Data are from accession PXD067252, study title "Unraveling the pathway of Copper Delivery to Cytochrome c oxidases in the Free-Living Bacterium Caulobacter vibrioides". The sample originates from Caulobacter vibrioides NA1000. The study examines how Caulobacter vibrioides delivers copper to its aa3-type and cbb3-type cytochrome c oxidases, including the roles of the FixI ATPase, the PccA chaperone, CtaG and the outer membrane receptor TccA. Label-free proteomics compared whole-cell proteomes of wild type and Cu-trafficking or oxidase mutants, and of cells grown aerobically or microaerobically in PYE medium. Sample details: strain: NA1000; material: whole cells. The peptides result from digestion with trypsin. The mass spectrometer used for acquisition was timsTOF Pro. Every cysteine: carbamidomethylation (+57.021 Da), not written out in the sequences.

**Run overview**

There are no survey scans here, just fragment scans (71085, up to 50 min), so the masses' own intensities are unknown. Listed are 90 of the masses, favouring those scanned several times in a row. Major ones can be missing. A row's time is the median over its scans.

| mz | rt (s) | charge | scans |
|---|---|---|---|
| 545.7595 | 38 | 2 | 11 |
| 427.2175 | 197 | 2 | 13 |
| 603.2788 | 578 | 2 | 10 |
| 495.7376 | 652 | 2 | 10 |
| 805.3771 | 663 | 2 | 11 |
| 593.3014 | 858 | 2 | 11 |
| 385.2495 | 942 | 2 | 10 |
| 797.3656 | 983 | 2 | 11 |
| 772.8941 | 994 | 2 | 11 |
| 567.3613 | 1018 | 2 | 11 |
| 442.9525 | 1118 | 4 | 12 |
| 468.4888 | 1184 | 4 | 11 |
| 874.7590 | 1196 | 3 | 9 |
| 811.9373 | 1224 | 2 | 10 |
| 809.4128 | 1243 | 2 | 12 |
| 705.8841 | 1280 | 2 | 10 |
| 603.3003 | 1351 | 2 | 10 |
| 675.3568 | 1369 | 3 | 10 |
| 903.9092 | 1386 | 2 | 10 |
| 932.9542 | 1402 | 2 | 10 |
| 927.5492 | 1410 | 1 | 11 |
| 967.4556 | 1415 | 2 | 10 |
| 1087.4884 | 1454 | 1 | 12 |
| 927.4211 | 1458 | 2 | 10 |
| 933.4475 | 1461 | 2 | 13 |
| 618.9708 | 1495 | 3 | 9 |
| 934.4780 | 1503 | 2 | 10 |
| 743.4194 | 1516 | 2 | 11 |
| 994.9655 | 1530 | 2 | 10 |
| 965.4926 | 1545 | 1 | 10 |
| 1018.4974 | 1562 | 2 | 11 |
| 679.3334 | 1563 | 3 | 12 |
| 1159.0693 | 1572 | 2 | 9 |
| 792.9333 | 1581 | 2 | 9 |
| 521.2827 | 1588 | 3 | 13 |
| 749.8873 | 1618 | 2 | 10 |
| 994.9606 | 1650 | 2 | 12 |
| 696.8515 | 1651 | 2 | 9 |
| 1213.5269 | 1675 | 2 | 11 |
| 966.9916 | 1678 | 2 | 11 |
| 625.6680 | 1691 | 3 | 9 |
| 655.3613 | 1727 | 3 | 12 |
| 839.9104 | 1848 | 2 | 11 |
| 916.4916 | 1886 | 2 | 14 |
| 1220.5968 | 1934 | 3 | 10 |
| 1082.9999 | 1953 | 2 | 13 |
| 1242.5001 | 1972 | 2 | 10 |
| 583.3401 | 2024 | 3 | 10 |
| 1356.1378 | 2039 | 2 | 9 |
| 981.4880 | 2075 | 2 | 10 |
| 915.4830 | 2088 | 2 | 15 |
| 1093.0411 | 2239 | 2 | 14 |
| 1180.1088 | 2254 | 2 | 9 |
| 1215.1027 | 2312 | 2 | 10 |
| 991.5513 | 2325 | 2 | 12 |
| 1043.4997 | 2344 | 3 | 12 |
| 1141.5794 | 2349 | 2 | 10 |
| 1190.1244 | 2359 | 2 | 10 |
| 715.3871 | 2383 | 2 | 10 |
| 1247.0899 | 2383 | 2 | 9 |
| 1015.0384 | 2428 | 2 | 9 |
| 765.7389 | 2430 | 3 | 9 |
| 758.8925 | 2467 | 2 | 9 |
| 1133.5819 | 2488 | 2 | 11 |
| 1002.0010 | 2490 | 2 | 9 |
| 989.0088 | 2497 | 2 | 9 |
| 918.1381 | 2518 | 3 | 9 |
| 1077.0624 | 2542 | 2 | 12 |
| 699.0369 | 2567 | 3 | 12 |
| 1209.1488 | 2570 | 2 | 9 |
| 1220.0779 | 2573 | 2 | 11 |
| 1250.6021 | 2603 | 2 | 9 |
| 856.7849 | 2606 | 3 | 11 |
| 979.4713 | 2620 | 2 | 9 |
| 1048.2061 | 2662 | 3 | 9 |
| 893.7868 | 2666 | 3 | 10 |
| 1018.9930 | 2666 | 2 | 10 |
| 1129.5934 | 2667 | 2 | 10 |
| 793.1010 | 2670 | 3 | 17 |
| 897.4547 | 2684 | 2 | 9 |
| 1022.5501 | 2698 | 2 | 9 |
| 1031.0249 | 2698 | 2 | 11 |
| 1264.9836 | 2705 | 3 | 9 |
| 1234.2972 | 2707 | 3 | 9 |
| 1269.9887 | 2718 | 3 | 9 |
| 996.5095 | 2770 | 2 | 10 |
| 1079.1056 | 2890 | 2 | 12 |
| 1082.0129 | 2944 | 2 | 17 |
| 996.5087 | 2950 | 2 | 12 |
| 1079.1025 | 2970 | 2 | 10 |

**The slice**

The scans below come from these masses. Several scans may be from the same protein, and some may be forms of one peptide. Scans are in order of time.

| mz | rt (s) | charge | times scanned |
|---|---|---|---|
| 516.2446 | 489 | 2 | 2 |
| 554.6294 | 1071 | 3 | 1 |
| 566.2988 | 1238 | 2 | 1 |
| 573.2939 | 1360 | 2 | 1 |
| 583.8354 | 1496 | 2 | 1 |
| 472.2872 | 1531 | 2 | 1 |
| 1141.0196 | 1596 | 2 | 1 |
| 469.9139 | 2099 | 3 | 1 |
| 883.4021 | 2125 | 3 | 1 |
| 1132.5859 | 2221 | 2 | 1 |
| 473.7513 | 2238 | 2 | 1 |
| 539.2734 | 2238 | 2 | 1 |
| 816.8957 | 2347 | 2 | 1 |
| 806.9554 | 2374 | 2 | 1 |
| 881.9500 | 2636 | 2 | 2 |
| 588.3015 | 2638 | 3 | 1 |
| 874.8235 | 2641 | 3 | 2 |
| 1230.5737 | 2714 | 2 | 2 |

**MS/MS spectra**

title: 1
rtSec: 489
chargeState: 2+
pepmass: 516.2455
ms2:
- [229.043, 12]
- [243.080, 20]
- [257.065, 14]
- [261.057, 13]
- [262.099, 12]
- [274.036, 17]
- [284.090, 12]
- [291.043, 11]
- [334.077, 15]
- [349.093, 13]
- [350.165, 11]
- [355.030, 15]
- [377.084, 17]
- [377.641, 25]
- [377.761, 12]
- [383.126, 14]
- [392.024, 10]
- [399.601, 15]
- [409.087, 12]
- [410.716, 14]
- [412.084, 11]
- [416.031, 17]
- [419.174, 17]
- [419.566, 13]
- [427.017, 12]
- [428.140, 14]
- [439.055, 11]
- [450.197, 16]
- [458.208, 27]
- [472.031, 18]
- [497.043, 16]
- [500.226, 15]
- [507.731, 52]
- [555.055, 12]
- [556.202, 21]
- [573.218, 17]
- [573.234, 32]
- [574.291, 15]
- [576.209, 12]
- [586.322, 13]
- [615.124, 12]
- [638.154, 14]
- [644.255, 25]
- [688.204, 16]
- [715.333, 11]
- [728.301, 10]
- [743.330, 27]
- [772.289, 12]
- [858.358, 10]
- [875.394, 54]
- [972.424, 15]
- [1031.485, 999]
Ions assigned:
- b4, 458.208
- precursor-NH3++, 507.731
- b5-NH3, 556.202
- b5, 573.234
- y5, 574.291
- b6, 644.255
- b7, 743.330
- y8-NH3, 858.358
- y8, 875.394
- precursor, 1031.485
Candidate sequences:
1) REGDDAVNR, 90%
From: Metalloprotease MmpA (mmpA, Q9A710)

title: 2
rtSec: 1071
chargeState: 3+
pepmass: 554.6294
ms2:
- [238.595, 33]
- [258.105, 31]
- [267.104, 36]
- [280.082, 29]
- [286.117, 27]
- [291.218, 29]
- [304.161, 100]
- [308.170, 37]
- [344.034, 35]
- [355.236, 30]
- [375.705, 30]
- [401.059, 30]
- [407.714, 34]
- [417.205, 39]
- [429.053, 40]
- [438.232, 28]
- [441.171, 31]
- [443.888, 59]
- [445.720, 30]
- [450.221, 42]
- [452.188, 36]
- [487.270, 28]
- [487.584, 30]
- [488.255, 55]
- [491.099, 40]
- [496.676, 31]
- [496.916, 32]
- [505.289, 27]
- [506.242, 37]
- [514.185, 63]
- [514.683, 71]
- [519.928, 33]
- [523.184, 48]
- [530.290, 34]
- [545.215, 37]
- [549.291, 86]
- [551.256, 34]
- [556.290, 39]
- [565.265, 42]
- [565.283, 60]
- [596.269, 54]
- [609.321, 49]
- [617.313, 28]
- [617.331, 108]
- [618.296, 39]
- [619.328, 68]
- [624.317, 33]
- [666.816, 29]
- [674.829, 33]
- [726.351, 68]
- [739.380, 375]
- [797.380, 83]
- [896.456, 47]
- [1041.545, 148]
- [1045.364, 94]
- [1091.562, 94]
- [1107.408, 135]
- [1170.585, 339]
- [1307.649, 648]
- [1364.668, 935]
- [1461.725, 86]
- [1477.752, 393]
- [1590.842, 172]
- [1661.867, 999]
Ions assigned: none made
Candidate sequences: unassigned

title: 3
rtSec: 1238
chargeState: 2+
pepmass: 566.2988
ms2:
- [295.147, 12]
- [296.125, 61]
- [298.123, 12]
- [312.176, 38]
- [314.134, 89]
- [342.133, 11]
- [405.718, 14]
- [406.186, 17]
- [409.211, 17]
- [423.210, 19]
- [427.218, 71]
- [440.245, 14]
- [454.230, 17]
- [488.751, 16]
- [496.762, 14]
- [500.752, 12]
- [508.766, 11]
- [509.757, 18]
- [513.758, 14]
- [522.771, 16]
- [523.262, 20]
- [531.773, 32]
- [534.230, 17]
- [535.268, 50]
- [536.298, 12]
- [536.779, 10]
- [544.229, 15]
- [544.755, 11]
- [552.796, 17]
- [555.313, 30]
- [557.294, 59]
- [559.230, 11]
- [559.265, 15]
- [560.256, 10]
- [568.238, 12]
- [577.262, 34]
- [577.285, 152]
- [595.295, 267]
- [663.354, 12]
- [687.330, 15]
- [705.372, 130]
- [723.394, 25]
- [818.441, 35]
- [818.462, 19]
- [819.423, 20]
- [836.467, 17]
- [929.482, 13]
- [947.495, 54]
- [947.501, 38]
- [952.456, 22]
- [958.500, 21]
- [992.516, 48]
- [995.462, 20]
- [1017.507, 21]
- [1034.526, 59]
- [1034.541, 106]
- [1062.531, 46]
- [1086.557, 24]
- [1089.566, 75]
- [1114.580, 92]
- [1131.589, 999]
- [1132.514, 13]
Ions assigned: none made
Candidate sequences: no confident match

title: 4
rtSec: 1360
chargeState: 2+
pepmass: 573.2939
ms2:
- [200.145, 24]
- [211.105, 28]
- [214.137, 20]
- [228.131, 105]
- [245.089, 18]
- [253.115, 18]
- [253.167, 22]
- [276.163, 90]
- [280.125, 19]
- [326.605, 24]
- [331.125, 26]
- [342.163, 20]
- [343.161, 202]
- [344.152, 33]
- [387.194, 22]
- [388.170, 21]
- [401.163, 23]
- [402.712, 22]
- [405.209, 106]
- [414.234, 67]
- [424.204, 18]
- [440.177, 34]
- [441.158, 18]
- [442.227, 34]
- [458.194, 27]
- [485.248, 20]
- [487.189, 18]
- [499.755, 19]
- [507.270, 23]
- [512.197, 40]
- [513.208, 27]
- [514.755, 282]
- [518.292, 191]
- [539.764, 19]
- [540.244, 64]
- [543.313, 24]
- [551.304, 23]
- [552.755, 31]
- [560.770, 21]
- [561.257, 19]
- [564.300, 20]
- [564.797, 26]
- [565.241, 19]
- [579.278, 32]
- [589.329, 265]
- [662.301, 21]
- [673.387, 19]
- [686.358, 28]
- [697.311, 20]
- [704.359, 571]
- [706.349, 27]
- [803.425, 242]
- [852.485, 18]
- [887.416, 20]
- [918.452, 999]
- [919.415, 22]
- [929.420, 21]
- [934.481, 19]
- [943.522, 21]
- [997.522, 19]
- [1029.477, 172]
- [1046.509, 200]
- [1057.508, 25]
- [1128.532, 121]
Ions assigned:
- b2-NH3, 211.105
- b2, 228.131
- y2, 276.163
- b3, 343.161
- y3-H2O, 387.194
- internal-DVDA, 401.163
- y3, 405.209
- a4, 414.234
- b4, 442.227
- y9-H2O++, 514.755
- y4, 518.292
- y5, 589.329
- y6, 704.359
- y7, 803.425
- y8, 918.452
- y9-NH3, 1029.477
- y9, 1046.509
Candidate sequences:
1) VQDVDAIETR, 99%
From: ABC transporter, ATP-binding protein cydC (cydC, A0A0H3C4M4)

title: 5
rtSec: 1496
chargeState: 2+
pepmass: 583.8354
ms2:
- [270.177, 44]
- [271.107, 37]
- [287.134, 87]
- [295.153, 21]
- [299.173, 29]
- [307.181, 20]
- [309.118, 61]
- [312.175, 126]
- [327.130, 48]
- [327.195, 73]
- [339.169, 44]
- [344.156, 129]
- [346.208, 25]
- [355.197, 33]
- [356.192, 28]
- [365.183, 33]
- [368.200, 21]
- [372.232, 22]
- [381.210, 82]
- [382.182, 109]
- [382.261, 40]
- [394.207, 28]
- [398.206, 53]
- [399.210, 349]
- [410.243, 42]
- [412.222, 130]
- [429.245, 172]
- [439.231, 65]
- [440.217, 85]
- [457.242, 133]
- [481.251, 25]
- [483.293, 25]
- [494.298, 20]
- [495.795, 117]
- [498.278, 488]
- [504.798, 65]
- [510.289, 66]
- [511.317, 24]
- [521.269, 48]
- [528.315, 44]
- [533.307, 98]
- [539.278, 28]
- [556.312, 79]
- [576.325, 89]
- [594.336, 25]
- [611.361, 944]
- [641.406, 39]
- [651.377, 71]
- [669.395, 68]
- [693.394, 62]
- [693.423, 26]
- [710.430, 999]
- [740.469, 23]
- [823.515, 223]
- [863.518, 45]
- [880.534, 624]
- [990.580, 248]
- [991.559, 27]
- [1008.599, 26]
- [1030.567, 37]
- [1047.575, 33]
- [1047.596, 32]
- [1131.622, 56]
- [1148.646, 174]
Ions assigned:
- b3, 287.134
- y2-NH3, 295.153
- internal-QGL, 299.173
- y2, 312.175
- b4-NH3, 327.130
- b4, 344.156
- internal-GQGL, 356.192
- y3-NH3, 382.182
- y3, 399.210
- a5, 429.245
- b5-H2O, 439.231
- b5-NH3, 440.217
- b5, 457.242
- y4-NH3, 481.251
- y9-H2O++, 495.795
- y4, 498.278
- y9++, 504.798
- a6, 528.315
- y10++, 533.307
- b6-NH3, 539.278
- b6, 556.312
- y5-NH3, 594.336
- y5, 611.361
- b7-H2O, 651.377
- b7, 669.395
- y6-NH3, 693.394
- y6, 710.430
- y7, 823.515
- y8-NH3, 863.518
- y8, 880.534
- y9-H2O, 990.580
- y9-NH3, 991.559
- y9, 1008.599
- y10-H2O, 1047.596
Candidate sequences:
1) TGQGLVLVSHR, 99%
From: ABC transporter, ATP-binding protein cydC (cydC, A0A0H3C4M4)

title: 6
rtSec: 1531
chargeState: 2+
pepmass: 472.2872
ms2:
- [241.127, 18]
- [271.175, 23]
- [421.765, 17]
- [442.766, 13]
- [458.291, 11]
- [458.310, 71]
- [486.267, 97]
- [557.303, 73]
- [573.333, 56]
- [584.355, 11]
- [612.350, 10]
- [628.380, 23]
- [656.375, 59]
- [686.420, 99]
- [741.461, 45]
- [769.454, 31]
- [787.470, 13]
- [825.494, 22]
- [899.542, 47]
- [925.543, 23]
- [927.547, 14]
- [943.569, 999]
Ions assigned:
- b2-NH3, 241.127
- y2-NH3, 271.175
- y7++, 421.765
- y4, 458.310
- b4, 486.267
- b5, 557.303
- y5, 573.333
- a6, 628.380
- b6, 656.375
- y6, 686.420
- a7, 741.461
- b7, 769.454
- y7-NH3, 825.494
- precursor, 943.569
Candidate sequences:
1) TRLDAVLR, 99%
From: ABC transporter, ATP-binding protein cydC (cydC, A0A0H3C4M4)

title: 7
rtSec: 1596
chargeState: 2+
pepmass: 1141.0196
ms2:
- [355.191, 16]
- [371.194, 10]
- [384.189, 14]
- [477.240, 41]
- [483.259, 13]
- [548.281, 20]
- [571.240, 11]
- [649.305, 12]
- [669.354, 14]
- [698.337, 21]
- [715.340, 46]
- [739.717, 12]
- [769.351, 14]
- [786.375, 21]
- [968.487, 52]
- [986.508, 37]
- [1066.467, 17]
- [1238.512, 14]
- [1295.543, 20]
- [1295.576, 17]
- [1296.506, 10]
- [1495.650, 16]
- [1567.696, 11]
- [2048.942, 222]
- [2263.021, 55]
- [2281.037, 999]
Ions assigned:
- internal-PTAN, 384.189
- y5, 477.240
- y6, 548.281
- b7, 715.340
- b8-NH3, 769.351
- b8, 786.375
- b10-H2O, 968.487
- b10, 986.508
- y11, 1066.467
- y13, 1238.512
- y14, 1295.543
- y16, 1495.650
- y22, 2048.942
- precursor, 2281.037
Candidate sequences:
1) TMPTANVATVGGDQSSDTAGGTSR, 90%
From: TonB-dependent receptor (CCNA_01051, A0A0H3C6D0)

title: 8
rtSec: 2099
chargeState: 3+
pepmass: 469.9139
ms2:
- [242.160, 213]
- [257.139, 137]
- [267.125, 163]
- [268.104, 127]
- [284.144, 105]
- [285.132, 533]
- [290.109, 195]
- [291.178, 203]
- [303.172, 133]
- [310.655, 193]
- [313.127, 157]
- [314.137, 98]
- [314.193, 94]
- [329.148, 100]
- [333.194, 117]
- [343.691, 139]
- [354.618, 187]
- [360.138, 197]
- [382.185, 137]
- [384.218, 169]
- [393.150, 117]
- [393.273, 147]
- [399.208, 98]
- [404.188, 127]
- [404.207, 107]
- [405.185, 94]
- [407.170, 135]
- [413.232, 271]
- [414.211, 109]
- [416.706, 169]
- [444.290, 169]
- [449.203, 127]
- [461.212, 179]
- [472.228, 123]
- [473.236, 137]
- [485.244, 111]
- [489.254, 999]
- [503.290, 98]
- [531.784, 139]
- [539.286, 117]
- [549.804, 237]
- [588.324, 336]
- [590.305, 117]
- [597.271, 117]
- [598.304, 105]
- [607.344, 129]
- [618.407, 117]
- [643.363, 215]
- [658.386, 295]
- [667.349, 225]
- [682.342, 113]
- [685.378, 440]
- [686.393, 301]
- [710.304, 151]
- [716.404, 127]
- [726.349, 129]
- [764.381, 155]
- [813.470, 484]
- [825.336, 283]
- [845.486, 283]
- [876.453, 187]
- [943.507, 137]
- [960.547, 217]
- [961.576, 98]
Ions assigned:
- y2, 303.172
- internal-VWQ, 414.211
- y3-NH3, 472.228
- y3, 489.254
- y4, 588.324
- y5, 685.378
- y6, 813.470
- y7-NH3, 943.507
- y7, 960.547
Candidate sequences:
1) YFHFKPVWQR, 99%
From: Metalloprotease MmpA (mmpA, Q9A710)

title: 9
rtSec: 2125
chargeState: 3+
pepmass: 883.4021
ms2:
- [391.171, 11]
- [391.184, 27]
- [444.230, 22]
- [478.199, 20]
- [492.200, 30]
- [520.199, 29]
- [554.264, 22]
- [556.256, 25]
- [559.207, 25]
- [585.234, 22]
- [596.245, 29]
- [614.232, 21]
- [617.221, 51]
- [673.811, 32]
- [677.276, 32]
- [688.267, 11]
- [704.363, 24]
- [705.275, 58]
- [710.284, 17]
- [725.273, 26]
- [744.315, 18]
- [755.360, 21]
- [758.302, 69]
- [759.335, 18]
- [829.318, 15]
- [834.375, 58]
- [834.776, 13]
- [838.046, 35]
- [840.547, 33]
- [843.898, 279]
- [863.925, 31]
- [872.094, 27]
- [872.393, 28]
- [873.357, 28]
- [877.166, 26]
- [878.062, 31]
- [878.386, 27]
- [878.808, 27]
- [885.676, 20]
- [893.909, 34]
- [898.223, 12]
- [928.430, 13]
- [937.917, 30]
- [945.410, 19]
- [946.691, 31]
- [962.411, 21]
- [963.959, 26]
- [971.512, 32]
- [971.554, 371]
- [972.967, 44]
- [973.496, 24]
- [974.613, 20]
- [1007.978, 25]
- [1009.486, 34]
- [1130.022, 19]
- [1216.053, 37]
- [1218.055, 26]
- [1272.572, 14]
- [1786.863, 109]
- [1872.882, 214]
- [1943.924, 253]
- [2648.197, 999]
Ions assigned:
- b5, 520.199
- b6-NH3, 617.221
- y11++, 673.811
- b7-NH3, 688.267
- b7, 705.275
- b8-H2O, 758.302
- y23+++, 834.375
- y14++, 843.898
- y16-NH3++, 928.430
- b10-NH3, 945.410
- b10, 962.411
- y17-NH3++, 963.959
- y18++, 1007.978
- y16, 1872.882
- y17, 1943.924
- precursor, 2648.197
Candidate sequences:
1) FAGDENAASVPDQNDLDAMRNEIR, 60%
2) something unlisted, 40%
From: Metalloprotease MmpA (mmpA, Q9A710), if the peptide is right

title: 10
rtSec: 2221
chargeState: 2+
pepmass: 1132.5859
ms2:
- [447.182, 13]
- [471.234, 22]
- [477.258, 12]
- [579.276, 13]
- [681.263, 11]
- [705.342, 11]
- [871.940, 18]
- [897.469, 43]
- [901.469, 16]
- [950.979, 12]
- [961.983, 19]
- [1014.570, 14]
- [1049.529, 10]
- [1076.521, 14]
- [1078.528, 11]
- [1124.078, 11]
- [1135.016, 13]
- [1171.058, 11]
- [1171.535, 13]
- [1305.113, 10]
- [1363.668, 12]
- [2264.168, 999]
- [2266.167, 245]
Ions assigned:
- y18++, 897.469
- b8, 901.469
- y19++, 961.983
- b9, 1014.570
- y11, 1078.528
- precursor-NH3++, 1124.078
- precursor, 2264.168
Candidate sequences:
1) LLDEPPHVLATGGGAFVNAETR, 60%
2) something unlisted, 40%
From: Shikimate kinase (aroK, B8H331), if the peptide is right

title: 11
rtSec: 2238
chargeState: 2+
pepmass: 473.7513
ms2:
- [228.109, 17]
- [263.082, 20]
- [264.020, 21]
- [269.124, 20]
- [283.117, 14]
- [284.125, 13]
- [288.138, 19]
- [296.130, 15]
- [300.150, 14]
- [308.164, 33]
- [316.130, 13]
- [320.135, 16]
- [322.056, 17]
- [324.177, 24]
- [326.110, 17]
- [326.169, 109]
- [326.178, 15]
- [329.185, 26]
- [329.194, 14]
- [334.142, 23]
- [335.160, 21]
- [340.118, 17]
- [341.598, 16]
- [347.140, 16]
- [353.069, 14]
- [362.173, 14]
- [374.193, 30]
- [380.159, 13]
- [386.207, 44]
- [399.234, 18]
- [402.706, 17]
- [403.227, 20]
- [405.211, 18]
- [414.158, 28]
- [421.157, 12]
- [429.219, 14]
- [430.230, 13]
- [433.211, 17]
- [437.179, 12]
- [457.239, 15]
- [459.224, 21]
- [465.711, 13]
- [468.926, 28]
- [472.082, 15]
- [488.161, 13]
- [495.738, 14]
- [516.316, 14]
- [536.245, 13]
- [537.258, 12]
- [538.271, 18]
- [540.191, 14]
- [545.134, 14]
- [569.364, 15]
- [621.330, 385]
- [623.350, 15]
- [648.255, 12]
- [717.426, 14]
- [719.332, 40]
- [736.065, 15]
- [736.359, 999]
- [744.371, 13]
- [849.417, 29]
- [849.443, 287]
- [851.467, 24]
Ions assigned:
- b3, 326.169
- y3, 403.227
- y4-NH3, 457.239
- y5, 621.330
- y6-NH3, 719.332
- y6, 736.359
- y7, 849.443
Candidate sequences:
1) PIDFAVER, 95%
From: Metalloprotease MmpA (mmpA, Q9A710)

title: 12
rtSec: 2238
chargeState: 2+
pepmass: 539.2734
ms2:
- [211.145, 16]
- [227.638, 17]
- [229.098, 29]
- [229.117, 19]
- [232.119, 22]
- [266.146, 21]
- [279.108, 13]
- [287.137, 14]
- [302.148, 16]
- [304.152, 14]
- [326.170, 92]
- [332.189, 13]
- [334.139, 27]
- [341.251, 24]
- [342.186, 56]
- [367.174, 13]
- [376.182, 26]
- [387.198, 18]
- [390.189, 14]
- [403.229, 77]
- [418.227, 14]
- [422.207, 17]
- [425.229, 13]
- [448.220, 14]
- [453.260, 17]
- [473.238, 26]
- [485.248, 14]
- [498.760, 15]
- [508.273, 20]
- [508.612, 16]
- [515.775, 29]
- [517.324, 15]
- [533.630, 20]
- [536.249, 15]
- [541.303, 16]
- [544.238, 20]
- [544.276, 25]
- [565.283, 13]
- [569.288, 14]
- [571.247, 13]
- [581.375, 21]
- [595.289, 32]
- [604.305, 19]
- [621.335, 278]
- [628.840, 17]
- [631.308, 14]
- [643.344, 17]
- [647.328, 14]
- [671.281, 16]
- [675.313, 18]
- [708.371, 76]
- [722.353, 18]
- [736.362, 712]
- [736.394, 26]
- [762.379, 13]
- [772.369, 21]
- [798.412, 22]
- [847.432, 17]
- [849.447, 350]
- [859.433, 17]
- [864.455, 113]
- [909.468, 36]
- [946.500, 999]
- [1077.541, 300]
Compared with scan 11, the neutral mass is about 131.04 Da heavier. Shared peaks include scan 11's y3, y5, y6 and y7.
Ions assigned:
- internal-PI, 211.145
- b2, 229.098
- internal-ID, 229.117
- y2-NH3, 287.137
- internal-PID, 326.170
- internal-DFA, 334.139
- b3, 342.186
- y3, 403.229
- y7++, 425.229
- internal-PIDF, 473.238
- internal-PIDFA, 544.276
- y5-NH3, 604.305
- y5, 621.335
- internal-PIDFAV, 643.344
- b6, 675.313
- y6, 736.362
- y7, 849.447
- y8, 946.500
- precursor, 1077.541
Candidate sequences:
1) MPIDFAVER, 99%
From: Metalloprotease MmpA (mmpA, Q9A710)

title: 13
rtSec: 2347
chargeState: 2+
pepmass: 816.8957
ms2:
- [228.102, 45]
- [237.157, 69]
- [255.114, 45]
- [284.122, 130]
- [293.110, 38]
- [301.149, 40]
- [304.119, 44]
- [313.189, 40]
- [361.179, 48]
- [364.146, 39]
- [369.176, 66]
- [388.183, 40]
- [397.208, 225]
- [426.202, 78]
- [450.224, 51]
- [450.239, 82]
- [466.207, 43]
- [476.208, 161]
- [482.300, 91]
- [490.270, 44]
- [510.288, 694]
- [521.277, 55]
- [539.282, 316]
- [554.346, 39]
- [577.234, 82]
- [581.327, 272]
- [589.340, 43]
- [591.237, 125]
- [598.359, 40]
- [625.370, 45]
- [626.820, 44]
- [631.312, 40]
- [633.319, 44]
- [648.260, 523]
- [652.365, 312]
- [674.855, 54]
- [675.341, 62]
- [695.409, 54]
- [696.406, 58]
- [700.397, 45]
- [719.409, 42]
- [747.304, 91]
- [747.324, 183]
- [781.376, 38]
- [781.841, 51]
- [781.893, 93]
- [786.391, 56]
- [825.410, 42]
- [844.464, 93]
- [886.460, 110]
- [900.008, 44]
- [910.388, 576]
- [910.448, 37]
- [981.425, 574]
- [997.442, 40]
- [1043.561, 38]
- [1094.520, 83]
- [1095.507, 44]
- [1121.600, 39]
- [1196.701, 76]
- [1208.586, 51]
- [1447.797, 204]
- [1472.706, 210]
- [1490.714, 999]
Ions assigned:
- internal-PEG, 284.122
- y3, 361.179
- b4, 369.176
- internal-PEGL, 397.208
- b5, 426.202
- y4, 476.208
- internal-PEGLL, 510.288
- b6-H2O, 521.277
- b6, 539.282
- internal-PEGLLA, 581.327
- y5, 591.237
- y6, 648.260
- b7, 652.365
- y7, 747.324
- y15++, 781.376
- b9, 886.460
- y8, 910.388
- y9, 981.425
- y10, 1094.520
- y14-H2O, 1472.706
- y14, 1490.714
Candidate sequences:
1) AAPEGLLAYVGDDGER, 99%
From: ABC transporter, ATP-binding protein cydC (cydC, A0A0H3C4M4)

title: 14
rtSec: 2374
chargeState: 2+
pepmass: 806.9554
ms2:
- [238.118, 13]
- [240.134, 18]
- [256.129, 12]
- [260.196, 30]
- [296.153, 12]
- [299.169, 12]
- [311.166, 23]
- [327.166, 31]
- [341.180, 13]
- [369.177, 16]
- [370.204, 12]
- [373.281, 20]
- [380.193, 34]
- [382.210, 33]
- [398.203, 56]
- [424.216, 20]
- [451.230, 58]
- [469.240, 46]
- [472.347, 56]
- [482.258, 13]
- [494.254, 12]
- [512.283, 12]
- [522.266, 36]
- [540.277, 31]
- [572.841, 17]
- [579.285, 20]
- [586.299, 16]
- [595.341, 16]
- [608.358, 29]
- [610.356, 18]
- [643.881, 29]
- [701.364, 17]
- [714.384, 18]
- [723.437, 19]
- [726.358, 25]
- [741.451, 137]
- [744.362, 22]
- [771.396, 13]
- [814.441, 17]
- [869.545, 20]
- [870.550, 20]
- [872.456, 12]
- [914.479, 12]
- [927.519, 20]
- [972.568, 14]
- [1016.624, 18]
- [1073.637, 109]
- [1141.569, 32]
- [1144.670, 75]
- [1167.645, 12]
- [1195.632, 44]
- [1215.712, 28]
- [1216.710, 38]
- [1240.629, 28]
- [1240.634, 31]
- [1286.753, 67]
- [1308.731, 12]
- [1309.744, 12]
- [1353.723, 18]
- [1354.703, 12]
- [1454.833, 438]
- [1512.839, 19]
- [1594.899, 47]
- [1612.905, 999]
Ions assigned:
- b3-H2O, 238.118
- internal-PAA, 240.134
- b3, 256.129
- y2, 260.196
- a4, 299.169
- b4, 327.166
- internal-TPAA, 341.180
- internal-PGDV, 369.177
- y3, 373.281
- b5-H2O, 380.193
- internal-PAAAA, 382.210
- b5, 398.203
- b6-H2O, 451.230
- b6, 469.240
- y4, 472.347
- internal-PGDVI, 482.258
- a7, 512.283
- b7-H2O, 522.266
- b7, 540.277
- y11++, 572.841
- b8-H2O, 579.285
- internal-PGDVIL, 595.341
- y12++, 608.358
- y13++, 643.881
- y7-H2O, 723.437
- b9-H2O, 726.358
- y7, 741.451
- b9, 744.362
- y8, 869.545
- y8 13C, 870.550
- b10, 872.456
- y9, 1016.624
- y10, 1073.637
- b13, 1141.569
- y11, 1144.670
- y12, 1215.712
- y12 13C, 1216.710
- b14, 1240.634
- y13, 1286.753
- b15, 1353.723
- y15, 1454.833
- precursor, 1612.905
Candidate sequences:
1) GTPAAAAGFKPGDVILK, 99%
From: Metalloprotease MmpA (mmpA, Q9A710)

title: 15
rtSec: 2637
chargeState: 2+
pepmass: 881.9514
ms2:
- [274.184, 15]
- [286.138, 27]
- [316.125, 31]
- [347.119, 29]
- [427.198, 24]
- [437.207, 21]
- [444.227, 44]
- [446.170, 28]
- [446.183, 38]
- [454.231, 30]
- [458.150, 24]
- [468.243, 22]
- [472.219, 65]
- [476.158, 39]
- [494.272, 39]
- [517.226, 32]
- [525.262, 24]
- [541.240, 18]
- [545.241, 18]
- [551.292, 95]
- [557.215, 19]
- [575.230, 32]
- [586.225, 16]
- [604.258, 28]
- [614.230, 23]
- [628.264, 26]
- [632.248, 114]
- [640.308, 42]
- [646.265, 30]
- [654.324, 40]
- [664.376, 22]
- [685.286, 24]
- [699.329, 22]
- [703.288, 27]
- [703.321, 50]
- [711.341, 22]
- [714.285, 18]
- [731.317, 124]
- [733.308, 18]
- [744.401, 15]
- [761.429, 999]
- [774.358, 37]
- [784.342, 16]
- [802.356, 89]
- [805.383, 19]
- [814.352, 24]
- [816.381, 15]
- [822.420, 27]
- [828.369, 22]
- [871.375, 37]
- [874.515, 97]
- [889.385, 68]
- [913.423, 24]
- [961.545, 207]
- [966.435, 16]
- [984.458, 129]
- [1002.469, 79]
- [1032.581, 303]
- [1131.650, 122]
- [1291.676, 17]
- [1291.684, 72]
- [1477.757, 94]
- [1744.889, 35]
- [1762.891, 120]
Ions assigned:
- y2, 274.184
- b3, 286.138
- internal-WC, 347.119
- a4, 444.227
- internal-WCV, 446.183
- internal-EWC-H2O, 458.150
- b4, 472.219
- internal-EWC, 476.158
- y4, 494.272
- y5, 551.292
- internal-VEWC, 575.230
- a5, 604.258
- b5, 632.248
- y6, 664.376
- a6, 703.321
- b6, 731.317
- y7-NH3, 744.401
- y7, 761.429
- a7, 774.358
- b7-H2O, 784.342
- b7, 802.356
- b8-H2O, 871.375
- y8, 874.515
- b8, 889.385
- y9, 961.545
- b9-H2O, 984.458
- b9, 1002.469
- y10, 1032.581
- y11, 1131.650
- y12, 1291.684
- y13, 1477.757
- precursor, 1762.891
Candidate sequences:
1) GVEWCVASIPLGGYVR, 65%
2) GVEWCVASLPLGGYVR, 30%
From: Metalloprotease MmpA (mmpA, Q9A710)

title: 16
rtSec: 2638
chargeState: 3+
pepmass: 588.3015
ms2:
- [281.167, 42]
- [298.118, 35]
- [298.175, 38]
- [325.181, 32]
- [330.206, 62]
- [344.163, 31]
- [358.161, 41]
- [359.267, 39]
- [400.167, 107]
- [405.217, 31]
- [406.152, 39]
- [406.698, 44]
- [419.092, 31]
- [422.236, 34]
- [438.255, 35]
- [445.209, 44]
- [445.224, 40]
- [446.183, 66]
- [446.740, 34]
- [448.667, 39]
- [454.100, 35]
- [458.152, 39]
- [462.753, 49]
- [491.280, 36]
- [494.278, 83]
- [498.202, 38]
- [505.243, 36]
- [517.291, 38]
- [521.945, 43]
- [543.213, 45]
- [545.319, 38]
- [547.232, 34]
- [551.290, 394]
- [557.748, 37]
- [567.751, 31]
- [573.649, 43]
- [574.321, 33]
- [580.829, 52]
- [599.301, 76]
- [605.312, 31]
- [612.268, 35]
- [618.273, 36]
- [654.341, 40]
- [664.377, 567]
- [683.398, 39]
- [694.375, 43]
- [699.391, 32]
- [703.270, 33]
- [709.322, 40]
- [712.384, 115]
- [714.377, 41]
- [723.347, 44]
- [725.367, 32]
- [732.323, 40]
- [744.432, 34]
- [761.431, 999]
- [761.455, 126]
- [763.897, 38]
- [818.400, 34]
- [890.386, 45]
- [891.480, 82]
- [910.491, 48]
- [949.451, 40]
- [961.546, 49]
Ions assigned:
- internal-SIP, 298.175
- internal-WCV, 446.183
- y5, 551.290
- y6, 664.377
- y7, 761.431
- y9, 961.546
Candidate sequences:
1) GVEWCVASIPLGGYVR, 60%
2) GVEWCVASLPLGGYVR, 30%
From: Metalloprotease MmpA (mmpA, Q9A710)

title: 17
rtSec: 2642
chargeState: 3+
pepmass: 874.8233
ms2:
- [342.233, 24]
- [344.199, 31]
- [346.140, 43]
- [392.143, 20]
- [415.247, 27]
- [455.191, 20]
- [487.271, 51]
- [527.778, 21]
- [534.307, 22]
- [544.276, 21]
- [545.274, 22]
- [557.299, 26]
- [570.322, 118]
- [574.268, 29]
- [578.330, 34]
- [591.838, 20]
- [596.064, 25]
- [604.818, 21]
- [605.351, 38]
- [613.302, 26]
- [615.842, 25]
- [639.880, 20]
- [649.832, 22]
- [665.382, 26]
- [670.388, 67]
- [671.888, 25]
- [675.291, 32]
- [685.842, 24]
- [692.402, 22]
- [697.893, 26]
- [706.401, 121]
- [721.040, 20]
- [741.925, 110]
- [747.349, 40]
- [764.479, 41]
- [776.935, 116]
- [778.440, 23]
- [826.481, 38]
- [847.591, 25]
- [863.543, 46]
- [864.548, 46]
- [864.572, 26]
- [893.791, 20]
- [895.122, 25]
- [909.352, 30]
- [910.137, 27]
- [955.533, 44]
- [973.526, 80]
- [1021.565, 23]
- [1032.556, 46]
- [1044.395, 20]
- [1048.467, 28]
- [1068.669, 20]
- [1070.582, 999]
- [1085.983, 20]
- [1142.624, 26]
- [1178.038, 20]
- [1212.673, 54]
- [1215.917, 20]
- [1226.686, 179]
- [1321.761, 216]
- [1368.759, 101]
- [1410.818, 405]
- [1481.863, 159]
Ions assigned:
- y9++, 487.271
- internal-PAVFE, 544.276
- b11++, 570.322
- b13++, 670.388
- b8, 764.479
- b16++, 776.935
- b9, 863.543
- b9 13C, 864.548
- y9-H2O, 955.533
- y9, 973.526
- b21++, 1032.556
- y10, 1070.582
- y12, 1212.673
- b12, 1226.686
- b13-H2O, 1321.761
- b14, 1410.818
- b15, 1481.863
Candidate sequences:
1) ALAAIRPAVFESLAAAPPTESLALSR, 90%
From: ABC transporter, ATP-binding protein cydC (cydC, A0A0H3C4M4)

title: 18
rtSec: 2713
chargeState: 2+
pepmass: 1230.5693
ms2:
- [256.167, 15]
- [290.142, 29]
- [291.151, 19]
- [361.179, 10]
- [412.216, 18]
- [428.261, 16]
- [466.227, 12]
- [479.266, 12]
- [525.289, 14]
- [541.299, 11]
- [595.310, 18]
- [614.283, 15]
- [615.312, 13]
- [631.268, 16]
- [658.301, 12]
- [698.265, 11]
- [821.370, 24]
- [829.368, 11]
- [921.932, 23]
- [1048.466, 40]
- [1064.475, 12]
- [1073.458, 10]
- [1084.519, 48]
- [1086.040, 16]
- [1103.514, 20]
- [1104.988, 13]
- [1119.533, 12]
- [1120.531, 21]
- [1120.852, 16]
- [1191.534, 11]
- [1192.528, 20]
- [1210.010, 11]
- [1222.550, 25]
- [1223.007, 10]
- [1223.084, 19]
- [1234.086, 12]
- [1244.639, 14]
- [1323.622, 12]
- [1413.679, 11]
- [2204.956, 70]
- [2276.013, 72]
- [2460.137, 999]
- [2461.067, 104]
Ions assigned:
- b3, 256.167
- y2, 290.142
- y3, 361.179
- y9, 1048.466
- b11, 1084.519
- b13-H2O, 1323.622
- y20, 2204.956
- y21, 2276.013
Candidate sequences:
1) LAAPTASDEDLWAALDDACLADR, 90%
From: ABC transporter, ATP-binding protein cydC (cydC, A0A0H3C4M4)

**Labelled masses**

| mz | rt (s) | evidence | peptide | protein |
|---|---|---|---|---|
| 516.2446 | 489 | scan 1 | REGDDAVNR | mmpA |
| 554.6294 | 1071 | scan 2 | unlabelled | - |
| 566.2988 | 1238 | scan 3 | unlabelled | - |
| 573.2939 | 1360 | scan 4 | VQDVDAIETR | cydC |
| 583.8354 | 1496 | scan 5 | TGQGLVLVSHR | cydC |
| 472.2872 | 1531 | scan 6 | TRLDAVLR | cydC |
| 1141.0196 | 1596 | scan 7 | TMPTANVATVGGDQSSDTAGGTSR | TonB-dependent receptor (A0A0H3C6D0) |
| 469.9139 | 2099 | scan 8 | YFHFKPVWQR | mmpA |
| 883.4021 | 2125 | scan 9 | FAGDENAASVPDQNDLDAMRNEIR (uncertain) | mmpA, if the peptide is right |
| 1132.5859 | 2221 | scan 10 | LLDEPPHVLATGGGAFVNAETR (uncertain) | aroK, if the peptide is right |
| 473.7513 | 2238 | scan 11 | PIDFAVER | mmpA |
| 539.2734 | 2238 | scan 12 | MPIDFAVER | mmpA |
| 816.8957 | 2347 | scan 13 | AAPEGLLAYVGDDGER | cydC |
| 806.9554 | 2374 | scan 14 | GTPAAAAGFKPGDVILK | mmpA |
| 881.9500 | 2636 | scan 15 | GVEWCVASIPLGGYVR (I or L uncertain) | mmpA |
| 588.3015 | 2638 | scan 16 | GVEWCVASIPLGGYVR (I or L uncertain) | mmpA |
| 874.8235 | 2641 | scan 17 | ALAAIRPAVFESLAAAPPTESLALSR | cydC |
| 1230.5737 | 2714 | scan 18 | LAAPTASDEDLWAALDDACLADR | cydC |

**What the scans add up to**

- Scans 1, 8, 11, 12, 14, 15 and 16: 6 peptides of Metalloprotease MmpA (mmpA, Q9A710). These scans cover residues 56-71, 97-115, 156-172 and 194-202 of its 398 residues. Scan 9 may belong here too.
- Scans 4, 5, 6, 13, 17 and 18: 6 peptides of ABC transporter, ATP-binding protein cydC (cydC, A0A0H3C4M4). These scans cover residues 99-124, 132-141, 313-320, 401-423, 426-441 and 491-501 of its 532 residues.